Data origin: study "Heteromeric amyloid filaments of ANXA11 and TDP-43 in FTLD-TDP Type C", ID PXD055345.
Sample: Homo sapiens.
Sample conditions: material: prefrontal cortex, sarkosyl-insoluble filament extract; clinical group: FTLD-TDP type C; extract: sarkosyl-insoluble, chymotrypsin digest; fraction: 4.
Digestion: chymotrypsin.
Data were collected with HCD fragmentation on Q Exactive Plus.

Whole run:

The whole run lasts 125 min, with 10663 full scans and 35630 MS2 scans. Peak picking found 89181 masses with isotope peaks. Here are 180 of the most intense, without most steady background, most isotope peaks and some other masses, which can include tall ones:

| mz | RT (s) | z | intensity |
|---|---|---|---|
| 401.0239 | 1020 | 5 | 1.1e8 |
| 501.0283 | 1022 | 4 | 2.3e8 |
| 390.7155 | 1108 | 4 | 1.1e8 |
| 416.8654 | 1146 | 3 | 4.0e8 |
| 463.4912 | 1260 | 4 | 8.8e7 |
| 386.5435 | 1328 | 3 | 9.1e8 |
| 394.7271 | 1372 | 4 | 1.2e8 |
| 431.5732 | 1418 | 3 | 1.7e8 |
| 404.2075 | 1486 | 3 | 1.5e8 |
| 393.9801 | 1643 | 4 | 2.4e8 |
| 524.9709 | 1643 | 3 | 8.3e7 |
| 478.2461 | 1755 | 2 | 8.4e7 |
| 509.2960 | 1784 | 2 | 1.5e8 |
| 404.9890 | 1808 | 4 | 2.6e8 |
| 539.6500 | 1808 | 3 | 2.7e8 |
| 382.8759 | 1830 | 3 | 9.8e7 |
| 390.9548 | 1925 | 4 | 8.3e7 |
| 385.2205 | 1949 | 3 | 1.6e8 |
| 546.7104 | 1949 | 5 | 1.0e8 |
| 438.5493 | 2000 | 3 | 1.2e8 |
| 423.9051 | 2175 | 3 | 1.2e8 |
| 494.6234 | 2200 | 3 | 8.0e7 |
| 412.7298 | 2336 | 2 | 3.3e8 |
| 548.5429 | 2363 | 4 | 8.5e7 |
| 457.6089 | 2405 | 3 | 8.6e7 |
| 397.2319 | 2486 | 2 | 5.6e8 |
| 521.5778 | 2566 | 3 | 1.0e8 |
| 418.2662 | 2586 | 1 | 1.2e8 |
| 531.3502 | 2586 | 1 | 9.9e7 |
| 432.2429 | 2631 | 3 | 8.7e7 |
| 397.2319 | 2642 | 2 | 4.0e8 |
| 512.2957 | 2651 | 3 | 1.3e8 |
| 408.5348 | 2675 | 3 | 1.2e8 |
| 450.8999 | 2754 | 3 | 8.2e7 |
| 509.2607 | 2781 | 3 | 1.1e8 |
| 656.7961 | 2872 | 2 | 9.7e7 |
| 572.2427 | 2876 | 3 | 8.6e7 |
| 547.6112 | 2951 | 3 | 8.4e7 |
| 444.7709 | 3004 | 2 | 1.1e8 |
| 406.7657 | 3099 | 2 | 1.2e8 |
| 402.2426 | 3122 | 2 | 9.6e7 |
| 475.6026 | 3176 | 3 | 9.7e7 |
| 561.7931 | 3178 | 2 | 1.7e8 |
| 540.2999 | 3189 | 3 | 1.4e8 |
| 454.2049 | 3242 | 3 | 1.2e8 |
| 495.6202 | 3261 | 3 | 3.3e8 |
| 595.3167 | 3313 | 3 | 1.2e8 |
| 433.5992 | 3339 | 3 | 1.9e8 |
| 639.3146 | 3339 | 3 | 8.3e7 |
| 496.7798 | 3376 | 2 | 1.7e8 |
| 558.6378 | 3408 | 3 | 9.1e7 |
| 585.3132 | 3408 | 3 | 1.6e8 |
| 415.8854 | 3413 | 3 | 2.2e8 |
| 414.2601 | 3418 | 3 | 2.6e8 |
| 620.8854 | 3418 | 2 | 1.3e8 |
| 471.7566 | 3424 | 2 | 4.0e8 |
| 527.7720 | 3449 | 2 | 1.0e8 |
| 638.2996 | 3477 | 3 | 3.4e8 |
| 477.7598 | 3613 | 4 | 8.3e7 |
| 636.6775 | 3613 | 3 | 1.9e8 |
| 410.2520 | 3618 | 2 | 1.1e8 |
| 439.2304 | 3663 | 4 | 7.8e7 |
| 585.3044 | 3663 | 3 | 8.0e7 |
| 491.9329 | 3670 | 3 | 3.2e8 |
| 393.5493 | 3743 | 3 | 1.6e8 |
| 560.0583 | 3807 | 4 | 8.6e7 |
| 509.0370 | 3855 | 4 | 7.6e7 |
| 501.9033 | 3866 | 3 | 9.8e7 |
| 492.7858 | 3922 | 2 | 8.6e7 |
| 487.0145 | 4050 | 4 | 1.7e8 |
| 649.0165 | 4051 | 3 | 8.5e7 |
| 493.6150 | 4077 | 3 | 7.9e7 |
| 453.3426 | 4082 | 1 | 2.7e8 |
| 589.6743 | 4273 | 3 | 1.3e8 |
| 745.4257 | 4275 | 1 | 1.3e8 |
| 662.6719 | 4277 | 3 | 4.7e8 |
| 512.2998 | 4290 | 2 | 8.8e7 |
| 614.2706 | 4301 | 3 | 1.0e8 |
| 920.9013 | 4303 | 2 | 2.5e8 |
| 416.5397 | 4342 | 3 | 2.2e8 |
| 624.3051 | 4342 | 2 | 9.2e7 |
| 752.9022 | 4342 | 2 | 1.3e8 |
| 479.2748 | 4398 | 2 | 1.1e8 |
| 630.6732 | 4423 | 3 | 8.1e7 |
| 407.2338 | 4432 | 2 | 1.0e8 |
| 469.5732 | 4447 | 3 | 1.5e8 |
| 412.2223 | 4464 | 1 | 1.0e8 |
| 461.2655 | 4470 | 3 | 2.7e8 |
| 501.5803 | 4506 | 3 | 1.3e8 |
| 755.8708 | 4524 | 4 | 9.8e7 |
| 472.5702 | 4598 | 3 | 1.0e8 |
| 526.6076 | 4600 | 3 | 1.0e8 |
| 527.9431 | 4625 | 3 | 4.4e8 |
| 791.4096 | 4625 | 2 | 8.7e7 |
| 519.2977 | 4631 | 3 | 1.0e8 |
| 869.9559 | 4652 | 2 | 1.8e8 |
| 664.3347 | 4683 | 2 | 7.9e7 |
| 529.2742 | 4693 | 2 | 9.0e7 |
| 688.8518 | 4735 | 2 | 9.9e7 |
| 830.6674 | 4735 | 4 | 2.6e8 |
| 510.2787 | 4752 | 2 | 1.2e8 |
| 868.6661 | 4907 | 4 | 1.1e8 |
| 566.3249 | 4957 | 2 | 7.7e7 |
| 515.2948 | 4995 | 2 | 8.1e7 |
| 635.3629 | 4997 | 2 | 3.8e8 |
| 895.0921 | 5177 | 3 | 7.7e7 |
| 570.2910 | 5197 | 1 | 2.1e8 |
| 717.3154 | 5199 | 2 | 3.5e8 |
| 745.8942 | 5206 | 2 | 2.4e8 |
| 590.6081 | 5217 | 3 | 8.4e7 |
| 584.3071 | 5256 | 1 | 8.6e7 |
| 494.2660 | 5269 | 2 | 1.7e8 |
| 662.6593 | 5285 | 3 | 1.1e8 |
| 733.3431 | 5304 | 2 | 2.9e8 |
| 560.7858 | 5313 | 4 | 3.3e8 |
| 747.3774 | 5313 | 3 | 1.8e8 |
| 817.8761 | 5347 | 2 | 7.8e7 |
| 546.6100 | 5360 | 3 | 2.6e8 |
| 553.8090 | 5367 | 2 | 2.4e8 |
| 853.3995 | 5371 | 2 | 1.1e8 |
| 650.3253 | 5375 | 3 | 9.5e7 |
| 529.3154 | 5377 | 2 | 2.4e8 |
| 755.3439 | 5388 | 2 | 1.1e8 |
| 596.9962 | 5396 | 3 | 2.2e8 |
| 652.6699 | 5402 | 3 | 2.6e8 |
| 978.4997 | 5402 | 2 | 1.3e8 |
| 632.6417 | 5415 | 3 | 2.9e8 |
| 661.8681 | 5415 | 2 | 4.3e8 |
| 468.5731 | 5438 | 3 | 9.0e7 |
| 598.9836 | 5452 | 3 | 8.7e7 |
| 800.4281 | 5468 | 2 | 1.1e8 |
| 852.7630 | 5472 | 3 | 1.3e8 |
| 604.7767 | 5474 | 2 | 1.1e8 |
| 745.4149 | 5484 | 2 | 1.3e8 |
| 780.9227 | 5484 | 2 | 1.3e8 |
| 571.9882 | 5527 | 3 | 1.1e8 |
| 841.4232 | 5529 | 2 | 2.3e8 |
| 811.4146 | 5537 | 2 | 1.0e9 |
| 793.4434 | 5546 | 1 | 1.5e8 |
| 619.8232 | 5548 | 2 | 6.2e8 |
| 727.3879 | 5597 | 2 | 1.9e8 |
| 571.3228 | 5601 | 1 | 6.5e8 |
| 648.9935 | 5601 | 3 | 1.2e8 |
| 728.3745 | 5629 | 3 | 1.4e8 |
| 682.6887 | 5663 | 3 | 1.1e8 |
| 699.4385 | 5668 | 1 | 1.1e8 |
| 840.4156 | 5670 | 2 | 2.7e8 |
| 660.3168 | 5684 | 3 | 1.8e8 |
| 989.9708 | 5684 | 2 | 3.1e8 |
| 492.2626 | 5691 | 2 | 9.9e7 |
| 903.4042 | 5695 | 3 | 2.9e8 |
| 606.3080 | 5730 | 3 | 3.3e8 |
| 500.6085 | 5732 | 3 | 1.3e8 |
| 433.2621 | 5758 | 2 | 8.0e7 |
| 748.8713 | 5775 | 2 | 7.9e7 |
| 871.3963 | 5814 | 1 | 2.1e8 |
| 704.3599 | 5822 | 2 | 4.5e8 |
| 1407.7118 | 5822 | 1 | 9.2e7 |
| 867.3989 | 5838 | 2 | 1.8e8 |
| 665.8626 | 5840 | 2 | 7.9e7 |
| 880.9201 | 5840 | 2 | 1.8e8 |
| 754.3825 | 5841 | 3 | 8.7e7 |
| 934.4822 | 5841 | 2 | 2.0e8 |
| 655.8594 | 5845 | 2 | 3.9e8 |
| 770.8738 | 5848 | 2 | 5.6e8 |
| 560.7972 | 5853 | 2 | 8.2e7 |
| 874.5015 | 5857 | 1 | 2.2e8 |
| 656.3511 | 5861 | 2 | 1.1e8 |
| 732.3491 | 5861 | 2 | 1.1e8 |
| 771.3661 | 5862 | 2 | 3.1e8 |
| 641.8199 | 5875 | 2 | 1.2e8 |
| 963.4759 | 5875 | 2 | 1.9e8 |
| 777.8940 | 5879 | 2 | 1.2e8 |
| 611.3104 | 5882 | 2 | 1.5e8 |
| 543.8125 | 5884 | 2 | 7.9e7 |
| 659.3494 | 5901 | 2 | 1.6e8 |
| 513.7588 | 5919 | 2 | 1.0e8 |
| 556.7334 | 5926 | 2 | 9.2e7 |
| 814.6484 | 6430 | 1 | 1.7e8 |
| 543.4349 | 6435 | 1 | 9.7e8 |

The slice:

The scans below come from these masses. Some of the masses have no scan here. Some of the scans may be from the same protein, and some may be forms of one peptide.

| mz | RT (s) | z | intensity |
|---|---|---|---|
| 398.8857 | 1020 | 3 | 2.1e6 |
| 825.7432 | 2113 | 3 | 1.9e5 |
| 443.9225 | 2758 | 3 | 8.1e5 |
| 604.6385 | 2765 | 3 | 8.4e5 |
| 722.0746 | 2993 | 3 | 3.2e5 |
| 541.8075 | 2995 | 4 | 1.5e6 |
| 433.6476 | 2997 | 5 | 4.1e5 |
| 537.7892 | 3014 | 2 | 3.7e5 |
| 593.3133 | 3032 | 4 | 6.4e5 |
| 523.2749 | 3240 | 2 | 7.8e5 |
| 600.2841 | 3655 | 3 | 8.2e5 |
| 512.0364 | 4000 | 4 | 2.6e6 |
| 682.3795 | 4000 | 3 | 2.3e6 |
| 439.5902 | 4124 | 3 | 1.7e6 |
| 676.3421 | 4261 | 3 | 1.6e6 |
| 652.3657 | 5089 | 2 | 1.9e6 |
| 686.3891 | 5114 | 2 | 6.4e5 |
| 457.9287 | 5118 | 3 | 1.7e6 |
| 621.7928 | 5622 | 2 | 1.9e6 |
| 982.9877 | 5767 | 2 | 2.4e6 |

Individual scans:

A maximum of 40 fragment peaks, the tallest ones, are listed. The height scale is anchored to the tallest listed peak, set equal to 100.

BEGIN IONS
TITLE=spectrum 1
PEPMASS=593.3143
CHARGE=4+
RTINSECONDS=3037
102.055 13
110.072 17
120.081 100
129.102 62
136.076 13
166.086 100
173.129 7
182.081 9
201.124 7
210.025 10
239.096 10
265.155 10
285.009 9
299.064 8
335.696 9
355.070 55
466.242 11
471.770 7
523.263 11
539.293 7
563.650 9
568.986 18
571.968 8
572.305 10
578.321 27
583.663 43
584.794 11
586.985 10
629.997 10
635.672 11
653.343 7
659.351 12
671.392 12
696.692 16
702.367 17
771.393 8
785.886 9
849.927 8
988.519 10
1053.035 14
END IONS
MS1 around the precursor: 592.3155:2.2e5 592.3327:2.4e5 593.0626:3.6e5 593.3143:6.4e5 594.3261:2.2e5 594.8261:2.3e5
Peaks accounted for: 166.086: y(1), 265.155: y(2), 771.393: y(22)+++, 466.242: b(5), 523.263: b(6), 702.367: b(14)++, 635.672: b(19)+++, 988.519: b(20)++, 659.351: b(20)+++, 1053.035: b(21)++, 102.055: Imm-E, 110.072: Imm-H, 120.081: Imm-F
Suggested sequence: GGITHGPPEKKMGIKASNTAEVF with an M+1 precursor
Certainty: high

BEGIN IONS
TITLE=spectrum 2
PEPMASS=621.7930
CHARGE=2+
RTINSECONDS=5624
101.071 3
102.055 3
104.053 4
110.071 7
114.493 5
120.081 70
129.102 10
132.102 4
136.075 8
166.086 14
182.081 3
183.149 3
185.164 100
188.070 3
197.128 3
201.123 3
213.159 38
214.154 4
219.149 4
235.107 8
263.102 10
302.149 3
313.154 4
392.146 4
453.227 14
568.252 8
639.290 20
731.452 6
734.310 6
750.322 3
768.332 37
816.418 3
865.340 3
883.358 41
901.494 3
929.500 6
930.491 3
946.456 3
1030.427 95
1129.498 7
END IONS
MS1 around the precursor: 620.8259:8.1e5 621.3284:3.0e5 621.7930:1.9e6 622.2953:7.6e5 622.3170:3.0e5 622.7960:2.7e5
Peaks accounted for: 166.086: y(1), 453.227: y(3), 568.252: y(4), 639.290: y(5), 768.332: y(6), 883.358: y(7), 1030.427: y(8), 1129.498: y(9), 213.159: b(2), 946.456: b(8), 750.322: y(6)-H2O, 185.164: a(2), 235.107: FD-CO internal, 263.102: FD internal, 392.146: FDE internal, 102.055: Imm-E, 104.053: Imm-M, 120.081: Imm-F
Suggested sequence: LVFDEADRMF
Certainty: very high

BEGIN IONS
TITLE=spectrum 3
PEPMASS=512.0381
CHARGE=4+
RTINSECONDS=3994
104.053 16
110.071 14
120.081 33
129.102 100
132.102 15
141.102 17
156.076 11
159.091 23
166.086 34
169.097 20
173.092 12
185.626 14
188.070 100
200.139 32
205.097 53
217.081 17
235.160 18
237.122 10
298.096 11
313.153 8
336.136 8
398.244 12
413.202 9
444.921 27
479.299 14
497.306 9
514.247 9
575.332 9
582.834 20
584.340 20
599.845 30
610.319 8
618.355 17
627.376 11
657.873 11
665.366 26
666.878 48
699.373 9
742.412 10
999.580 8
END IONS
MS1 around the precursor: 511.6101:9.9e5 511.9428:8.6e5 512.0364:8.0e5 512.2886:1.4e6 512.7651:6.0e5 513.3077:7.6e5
Peaks accounted for: 166.086: y(1), 237.122: y(2), 582.834: y(11)++, 618.355: y(12)++, 666.878: y(13)++, 444.921: y(13)+++, 200.139: b(2), 497.306: b(5), 657.873: y(13)-H2O++, 479.299: b(5)-H2O, 413.202: PVTD internal, 120.081: Imm-F
Suggested sequence: AKTPVTDPATGAVKEKITAF
Certainty: high

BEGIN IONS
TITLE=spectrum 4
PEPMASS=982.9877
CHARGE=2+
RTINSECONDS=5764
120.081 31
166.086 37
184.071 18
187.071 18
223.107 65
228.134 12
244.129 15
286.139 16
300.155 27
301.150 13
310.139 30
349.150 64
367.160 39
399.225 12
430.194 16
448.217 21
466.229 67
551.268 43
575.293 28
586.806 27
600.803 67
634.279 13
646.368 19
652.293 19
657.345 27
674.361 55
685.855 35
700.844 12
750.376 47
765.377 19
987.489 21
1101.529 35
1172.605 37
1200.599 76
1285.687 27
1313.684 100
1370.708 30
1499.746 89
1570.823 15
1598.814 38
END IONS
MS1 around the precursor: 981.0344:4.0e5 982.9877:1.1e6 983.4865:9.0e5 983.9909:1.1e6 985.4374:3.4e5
Peaks accounted for: 166.086: y(1), 223.107: y(2), 310.139: y(3), 367.160: y(4), 466.229: y(5), 652.293: y(7), 765.377: y(8), 575.293: b(5), 674.361: b(6), 987.489: b(9), 1101.529: b(10), 551.268: b(10)++, 1200.599: b(11), 600.803: b(11)++, 1313.684: b(12), 657.345: b(12)++, 1370.708: b(13), 685.855: b(13)++, 1499.746: b(14), 750.376: b(14)++, 1598.814: b(15), 349.150: y(4)-H2O, 448.217: y(5)-H2O, 634.279: y(7)-H2O, 646.368: a(6), 1172.605: a(11), 1285.687: a(12), 1570.823: a(15), 187.071: GE internal, 244.129: VGS internal, 286.139: GEV internal, 300.155: LGE internal, 301.150: VGSG internal, 399.225: VLGE internal, 430.194: SENV internal, 120.081: Imm-F
Suggested sequence: FDGVRVPSENVLGEVGSGF
Certainty: very high

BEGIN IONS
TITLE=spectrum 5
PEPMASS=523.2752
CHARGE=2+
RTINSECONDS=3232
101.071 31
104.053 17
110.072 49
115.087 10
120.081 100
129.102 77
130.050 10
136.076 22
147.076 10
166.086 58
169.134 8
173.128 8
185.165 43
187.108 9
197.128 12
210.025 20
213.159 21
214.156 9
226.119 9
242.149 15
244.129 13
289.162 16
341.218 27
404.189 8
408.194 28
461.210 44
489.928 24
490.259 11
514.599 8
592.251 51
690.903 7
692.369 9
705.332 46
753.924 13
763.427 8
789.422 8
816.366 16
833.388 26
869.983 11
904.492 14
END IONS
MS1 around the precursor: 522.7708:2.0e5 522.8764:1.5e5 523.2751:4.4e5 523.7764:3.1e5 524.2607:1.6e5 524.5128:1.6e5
Peaks accounted for: 289.162: y(2), 404.189: y(3), 461.210: y(4), 592.251: y(5), 705.332: y(6), 833.388: y(7), 213.159: b(2), 341.218: b(3), 816.366: y(7)-NH3, 408.194: y(7)-H2O++, 185.165: a(2), 101.071: Imm-Q, 104.053: Imm-M
Suggested sequence: VLQLMGDRN
Certainty: very high

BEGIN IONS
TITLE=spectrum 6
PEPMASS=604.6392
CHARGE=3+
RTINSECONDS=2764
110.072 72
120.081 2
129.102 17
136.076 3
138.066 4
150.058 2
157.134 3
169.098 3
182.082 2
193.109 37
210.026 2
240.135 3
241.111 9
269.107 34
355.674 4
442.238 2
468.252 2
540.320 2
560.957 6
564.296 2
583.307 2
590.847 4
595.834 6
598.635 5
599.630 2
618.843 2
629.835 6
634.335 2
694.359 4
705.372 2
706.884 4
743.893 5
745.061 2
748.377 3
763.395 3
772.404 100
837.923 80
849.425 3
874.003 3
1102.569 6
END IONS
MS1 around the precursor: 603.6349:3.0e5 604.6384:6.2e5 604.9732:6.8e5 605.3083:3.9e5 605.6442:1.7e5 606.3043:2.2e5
Peaks accounted for: 150.058: y(1), 634.335: y(6), 748.377: y(7), 849.425: y(8), 1102.569: y(11), 629.835: y(12)++, 694.359: y(13)++, 743.893: y(14)++, 772.404: y(15)++, 837.923: y(16)++, 269.107: b(2), 355.674: b(6)++, 763.395: y(15)-H2O++, 241.111: a(2), 598.635: p-H2O+++, 442.238: GVER internal, 110.072: Imm-H
Suggested sequence: HMGVERPGVTNVARSAM
Certainty: very high

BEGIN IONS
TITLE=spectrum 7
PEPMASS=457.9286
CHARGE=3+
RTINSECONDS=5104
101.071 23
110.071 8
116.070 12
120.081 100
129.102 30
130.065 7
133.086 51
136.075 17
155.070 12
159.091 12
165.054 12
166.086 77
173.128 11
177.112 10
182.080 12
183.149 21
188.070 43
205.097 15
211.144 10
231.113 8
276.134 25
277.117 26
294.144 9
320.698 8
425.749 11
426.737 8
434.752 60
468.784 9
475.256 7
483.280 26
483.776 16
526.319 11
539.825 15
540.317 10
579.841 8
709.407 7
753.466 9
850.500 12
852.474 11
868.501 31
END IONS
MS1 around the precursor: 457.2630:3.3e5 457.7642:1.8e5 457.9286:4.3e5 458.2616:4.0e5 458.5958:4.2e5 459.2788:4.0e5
Peaks accounted for: 166.086: y(1), 294.144: y(2), 320.698: b(6)++, 753.466: b(7), 868.501: b(8), 434.752: b(8)++, 483.280: b(9)++, 539.825: b(10)++, 276.134: y(2)-H2O, 277.117: y(2)-NH3, 425.749: b(8)-H2O++, 183.149: PL-CO internal, 211.144: PL internal, 101.071: Imm-Q, 120.081: Imm-F
Suggested sequence: KRNAAVIDPLQF
Certainty: very high

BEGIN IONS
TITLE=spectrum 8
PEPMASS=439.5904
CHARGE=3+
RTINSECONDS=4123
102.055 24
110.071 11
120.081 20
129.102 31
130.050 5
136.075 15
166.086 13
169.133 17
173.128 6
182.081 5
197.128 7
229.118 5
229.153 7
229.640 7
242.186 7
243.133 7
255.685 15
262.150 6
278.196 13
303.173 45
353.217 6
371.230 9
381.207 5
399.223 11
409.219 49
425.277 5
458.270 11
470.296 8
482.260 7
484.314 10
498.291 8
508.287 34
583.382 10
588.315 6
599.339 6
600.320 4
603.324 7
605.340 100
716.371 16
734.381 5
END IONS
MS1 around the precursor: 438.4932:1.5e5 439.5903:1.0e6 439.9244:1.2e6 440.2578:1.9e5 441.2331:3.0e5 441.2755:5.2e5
Peaks accounted for: 166.086: y(1), 409.219: y(3), 508.287: y(4), 605.340: y(5), 303.173: y(5)++, 734.381: y(6), 242.186: b(2), 371.230: b(3), 484.314: b(4), 583.382: b(5), 498.291: b(9)++, 588.315: y(5)-NH3, 716.371: y(6)-H2O, 353.217: b(3)-H2O, 169.133: PV-CO internal, 197.128: PV internal, 229.118: VE internal, 243.133: EL internal, 470.296: KELV internal, 102.055: Imm-E, 120.081: Imm-F
Suggested sequence: LKELVEPVSRF
Certainty: very high

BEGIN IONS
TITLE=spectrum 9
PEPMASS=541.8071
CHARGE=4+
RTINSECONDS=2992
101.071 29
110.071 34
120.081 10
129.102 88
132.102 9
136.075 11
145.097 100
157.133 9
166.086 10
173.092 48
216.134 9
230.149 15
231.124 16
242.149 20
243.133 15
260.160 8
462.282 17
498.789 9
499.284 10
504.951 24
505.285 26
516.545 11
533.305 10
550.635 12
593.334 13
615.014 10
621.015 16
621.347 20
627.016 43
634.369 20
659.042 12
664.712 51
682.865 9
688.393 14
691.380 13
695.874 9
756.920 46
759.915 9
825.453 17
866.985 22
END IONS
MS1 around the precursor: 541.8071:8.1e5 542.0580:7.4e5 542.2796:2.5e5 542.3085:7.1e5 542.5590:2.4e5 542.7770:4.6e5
Peaks accounted for: 132.102: y(1), 260.160: y(2), 756.920: y(13)++, 504.951: y(13)+++, 825.453: y(14)++, 550.635: y(14)+++, 593.334: y(15)+++, 627.016: y(16)+++, 664.712: y(17)+++, 498.789: y(17)++++, 688.393: y(18)+++, 516.545: y(18)++++, 173.092: b(2), 242.149: y(2)-H2O, 243.133: y(2)-NH3, 634.369: b(6)-H2O, 145.097: a(2), 216.134: SK internal, 230.149: TK internal, 101.071: Imm-Q, 110.071: Imm-H, 505.285: y(13)+++ 13C
Suggested sequence: TAITKHPDEKRLEGLSKQL
Certainty: high

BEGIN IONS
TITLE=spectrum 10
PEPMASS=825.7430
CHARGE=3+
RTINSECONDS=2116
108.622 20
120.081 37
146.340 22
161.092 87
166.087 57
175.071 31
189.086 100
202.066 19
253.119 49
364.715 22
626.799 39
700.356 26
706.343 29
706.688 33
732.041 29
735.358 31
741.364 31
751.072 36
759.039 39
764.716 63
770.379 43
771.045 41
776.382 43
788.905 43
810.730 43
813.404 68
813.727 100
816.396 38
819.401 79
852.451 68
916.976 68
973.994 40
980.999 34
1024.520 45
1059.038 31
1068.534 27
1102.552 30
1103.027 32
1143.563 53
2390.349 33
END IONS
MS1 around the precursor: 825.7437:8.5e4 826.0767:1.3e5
Peaks accounted for: 166.087: y(1), 253.119: y(2), 1143.563: y(21)++, 189.086: b(2), 626.799: b(12)++, 852.451: b(16)++, 916.976: b(17)++, 980.999: b(18)++, 1024.520: b(19)++, 1059.038: b(20)-H2O++, 1102.552: b(21)-H2O++, 1103.027: b(21)-NH3++, 161.092: a(2), 819.401: p-H2O+++, 175.071: SS internal, 120.081: Imm-F
Suggested sequence: TSSSSSSSRQTRPILKEQSSSSF with an M+1 precursor
Certainty: high

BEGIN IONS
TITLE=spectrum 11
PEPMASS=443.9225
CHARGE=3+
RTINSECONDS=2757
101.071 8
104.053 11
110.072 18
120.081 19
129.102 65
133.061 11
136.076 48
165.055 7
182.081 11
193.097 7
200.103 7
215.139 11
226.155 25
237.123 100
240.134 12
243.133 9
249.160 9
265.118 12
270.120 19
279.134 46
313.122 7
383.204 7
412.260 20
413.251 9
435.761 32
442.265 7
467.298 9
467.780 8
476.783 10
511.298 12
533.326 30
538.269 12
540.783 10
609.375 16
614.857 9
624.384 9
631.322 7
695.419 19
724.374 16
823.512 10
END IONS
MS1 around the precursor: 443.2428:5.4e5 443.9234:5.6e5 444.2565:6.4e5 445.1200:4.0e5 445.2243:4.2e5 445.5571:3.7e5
Peaks accounted for: 133.061: y(1), 270.120: y(2), 383.204: y(3), 511.298: y(4), 624.384: y(5), 695.419: y(6), 823.512: y(7), 412.260: y(7)++, 476.783: y(8)++, 533.326: y(9)++, 614.857: y(10)++, 265.118: b(2), 467.780: y(8)-H2O++, 237.123: a(2), 215.139: LE-CO internal, 243.133: LE internal, 442.265: LEKA internal, 110.072: Imm-H, 136.076: Imm-Y
Suggested sequence: TYLEKAIKIHN
Certainty: very high

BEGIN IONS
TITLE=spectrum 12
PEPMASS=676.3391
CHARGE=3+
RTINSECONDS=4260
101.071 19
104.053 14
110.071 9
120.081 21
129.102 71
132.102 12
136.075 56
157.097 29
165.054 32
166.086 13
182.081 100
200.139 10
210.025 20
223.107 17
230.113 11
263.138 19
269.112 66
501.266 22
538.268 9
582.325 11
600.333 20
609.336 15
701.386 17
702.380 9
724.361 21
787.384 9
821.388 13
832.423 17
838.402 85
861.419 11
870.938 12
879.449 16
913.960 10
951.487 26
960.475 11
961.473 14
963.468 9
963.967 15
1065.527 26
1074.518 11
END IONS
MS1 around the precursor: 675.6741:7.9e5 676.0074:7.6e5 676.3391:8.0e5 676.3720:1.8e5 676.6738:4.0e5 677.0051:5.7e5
Peaks accounted for: 182.081: y(1), 269.112: y(2), 609.336: y(5), 724.361: y(6), 838.402: y(7), 951.487: y(8), 1065.527: y(9), 963.468: y(17)++, 157.097: b(2), 501.266: b(5), 600.333: b(6), 701.386: b(7), 832.423: b(8), 960.475: b(9), 1074.518: b(10), 582.325: b(6)-H2O, 913.960: b(17)-NH3++, 129.102: a(2), 101.071: Imm-Q, 104.053: Imm-M, 136.075: Imm-Y, 961.473: b(9) 13C, 963.967: y(17)++ 13C
Suggested sequence: VGSEKVTMQNLNDRLASY with an M+2 precursor
Certainty: moderate
Runners-up: VGSEKVTMQ(deam)NLNDRLASY with an M+1 precursor (very low)

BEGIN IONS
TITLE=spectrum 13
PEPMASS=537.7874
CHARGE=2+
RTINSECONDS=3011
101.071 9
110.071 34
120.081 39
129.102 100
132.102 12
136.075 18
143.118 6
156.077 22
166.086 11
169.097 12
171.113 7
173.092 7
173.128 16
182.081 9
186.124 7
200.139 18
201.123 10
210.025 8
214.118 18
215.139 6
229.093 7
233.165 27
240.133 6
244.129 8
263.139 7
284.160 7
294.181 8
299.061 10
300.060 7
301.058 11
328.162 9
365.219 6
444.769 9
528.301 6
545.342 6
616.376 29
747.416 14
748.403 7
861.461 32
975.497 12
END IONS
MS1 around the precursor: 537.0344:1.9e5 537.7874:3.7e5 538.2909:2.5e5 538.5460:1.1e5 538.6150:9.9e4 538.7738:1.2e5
Peaks accounted for: 132.102: y(1), 545.342: y(5), 616.376: y(6), 747.416: y(7), 861.461: y(8), 975.497: y(9), 214.118: b(2), 328.162: b(3), 215.139: y(2)-H2O, 186.124: a(2)
Suggested sequence: VNNMARVGTL
Certainty: very high

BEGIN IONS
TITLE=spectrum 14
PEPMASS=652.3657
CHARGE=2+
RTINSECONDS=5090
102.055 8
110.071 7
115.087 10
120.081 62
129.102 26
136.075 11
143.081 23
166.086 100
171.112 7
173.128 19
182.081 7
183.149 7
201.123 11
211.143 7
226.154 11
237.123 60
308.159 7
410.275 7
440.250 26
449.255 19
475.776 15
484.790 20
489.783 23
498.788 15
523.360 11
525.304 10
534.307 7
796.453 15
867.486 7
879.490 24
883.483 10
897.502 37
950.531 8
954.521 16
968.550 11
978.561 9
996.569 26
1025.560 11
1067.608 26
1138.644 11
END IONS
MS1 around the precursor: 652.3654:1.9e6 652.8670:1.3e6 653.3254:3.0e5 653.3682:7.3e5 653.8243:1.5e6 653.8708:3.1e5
Peaks accounted for: 166.086: y(1), 237.123: y(2), 308.159: y(3), 211.143: b(2), 523.360: b(5), 796.453: b(8), 897.502: b(9), 449.255: b(9)++, 996.569: b(10), 498.788: b(10)++, 1067.608: b(11), 534.307: b(11)++, 1138.644: b(12), 879.490: b(9)-H2O, 440.250: b(9)-H2O++, 978.561: b(10)-H2O, 489.783: b(10)-H2O++, 525.304: b(11)-H2O++, 183.149: a(2), 115.087: AA-CO internal, 143.081: AA internal, 171.112: VA internal, 173.128: TV-CO internal, 201.123: TV internal, 226.154: PK internal, 410.275: PKLA internal, 102.055: Imm-E, 120.081: Imm-F
Suggested sequence: LPKLASGETVAAF
Certainty: very high

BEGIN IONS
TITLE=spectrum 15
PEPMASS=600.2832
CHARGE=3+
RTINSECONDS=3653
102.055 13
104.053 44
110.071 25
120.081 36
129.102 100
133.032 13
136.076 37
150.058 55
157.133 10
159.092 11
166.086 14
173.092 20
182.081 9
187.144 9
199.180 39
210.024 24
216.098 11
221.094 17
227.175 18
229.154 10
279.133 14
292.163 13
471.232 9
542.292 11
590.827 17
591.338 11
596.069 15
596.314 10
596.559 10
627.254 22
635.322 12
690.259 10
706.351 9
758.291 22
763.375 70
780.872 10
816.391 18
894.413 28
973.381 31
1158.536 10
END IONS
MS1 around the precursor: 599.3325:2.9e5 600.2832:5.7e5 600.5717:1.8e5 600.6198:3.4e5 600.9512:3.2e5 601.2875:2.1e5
Peaks accounted for: 150.058: y(1), 221.094: y(2), 706.351: y(6), 763.375: y(7), 894.413: y(8), 816.391: b(8)-H2O, 780.872: b(15)-H2O++, 102.055: a(1), 173.092: a(2), 104.053: Imm-M, 136.076: Imm-Y
Suggested sequence: EAYKPSTGAMGDRLTAM
Certainty: high

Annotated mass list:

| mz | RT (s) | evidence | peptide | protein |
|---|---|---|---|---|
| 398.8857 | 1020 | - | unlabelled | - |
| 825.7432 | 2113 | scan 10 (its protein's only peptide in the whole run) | TSSSSSSSRQTRPILKEQSSSSF with an M+1 precursor | KRT16 (or a close relative), a contaminant (rests on one peptide) |
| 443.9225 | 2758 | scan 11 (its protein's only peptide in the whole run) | TYLEKAIKIHN | USP7 (rests on one peptide) |
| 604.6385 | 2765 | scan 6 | HMGVERPGVTNVARSAM | RPS6KA5 |
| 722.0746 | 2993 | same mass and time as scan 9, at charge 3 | TAITKHPDEKRLEGLSKQL | CERS6 |
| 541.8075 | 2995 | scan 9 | TAITKHPDEKRLEGLSKQL | CERS6 |
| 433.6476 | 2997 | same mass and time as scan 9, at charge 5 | TAITKHPDEKRLEGLSKQL | CERS6 |
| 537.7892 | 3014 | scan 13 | VNNMARVGTL | CERS6 |
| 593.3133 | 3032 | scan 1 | GGITHGPPEKKMGIKASNTAEVF with an M+1 precursor | ACADVL |
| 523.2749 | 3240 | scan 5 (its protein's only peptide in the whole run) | VLQLMGDRN | TMBIM1 (rests on one peptide) |
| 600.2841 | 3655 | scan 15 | EAYKPSTGAMGDRLTAM | DDX42 |
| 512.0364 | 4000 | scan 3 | AKTPVTDPATGAVKEKITAF | ACADVL |
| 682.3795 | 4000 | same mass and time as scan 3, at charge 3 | AKTPVTDPATGAVKEKITAF | ACADVL |
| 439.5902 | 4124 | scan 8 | LKELVEPVSRF | ACADVL |
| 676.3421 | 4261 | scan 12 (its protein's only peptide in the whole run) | VGSEKVTMQNLNDRLASY with an M+2 precursor (uncertain) | KRT16 (or a close relative), a contaminant (rests on one peptide) |
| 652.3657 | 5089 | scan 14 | LPKLASGETVAAF | ACADVL |
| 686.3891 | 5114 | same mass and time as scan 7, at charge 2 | KRNAAVIDPLQF | RPS6KA5 |
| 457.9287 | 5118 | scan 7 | KRNAAVIDPLQF | RPS6KA5 |
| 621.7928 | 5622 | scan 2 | LVFDEADRMF | DDX42 |
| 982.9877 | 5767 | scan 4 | FDGVRVPSENVLGEVGSGF | ACADVL |

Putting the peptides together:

- Scans 1, 3, 4, 8 and 14: 5 peptides of Very long-chain specific acyl-CoA dehydrogenase, mitochondrial (ACADVL, P49748). These scans cover residues 102-112, 202-214, 263-282 and 289-330 of its 655 residues.
- Scans 2 and 15: 2 peptides of ATP-dependent RNA helicase DDX42 (DDX42, Q86XP3). These scans cover residues 404-413 and 683-699 of its 938 residues.
- Scans 6 and 7: 2 peptides of Ribosomal protein S6 kinase alpha-5 (RPS6KA5, O75582). These scans cover residues 385-413 of its 802 residues.
- Scans 9 and 13: 2 peptides of Ceramide synthase 6 (CERS6, Q6ZMG9). These scans cover residues 88-106 and 224-233 of its 384 residues.
- Scans 10 and 12: 2 peptides of Keratin, type I cytoskeletal 16 (KRT16, P08779), a common contaminant. These scans cover residues 114-131 and 445-467 of its 473 residues. 1 of the peptides could also come from a close relative.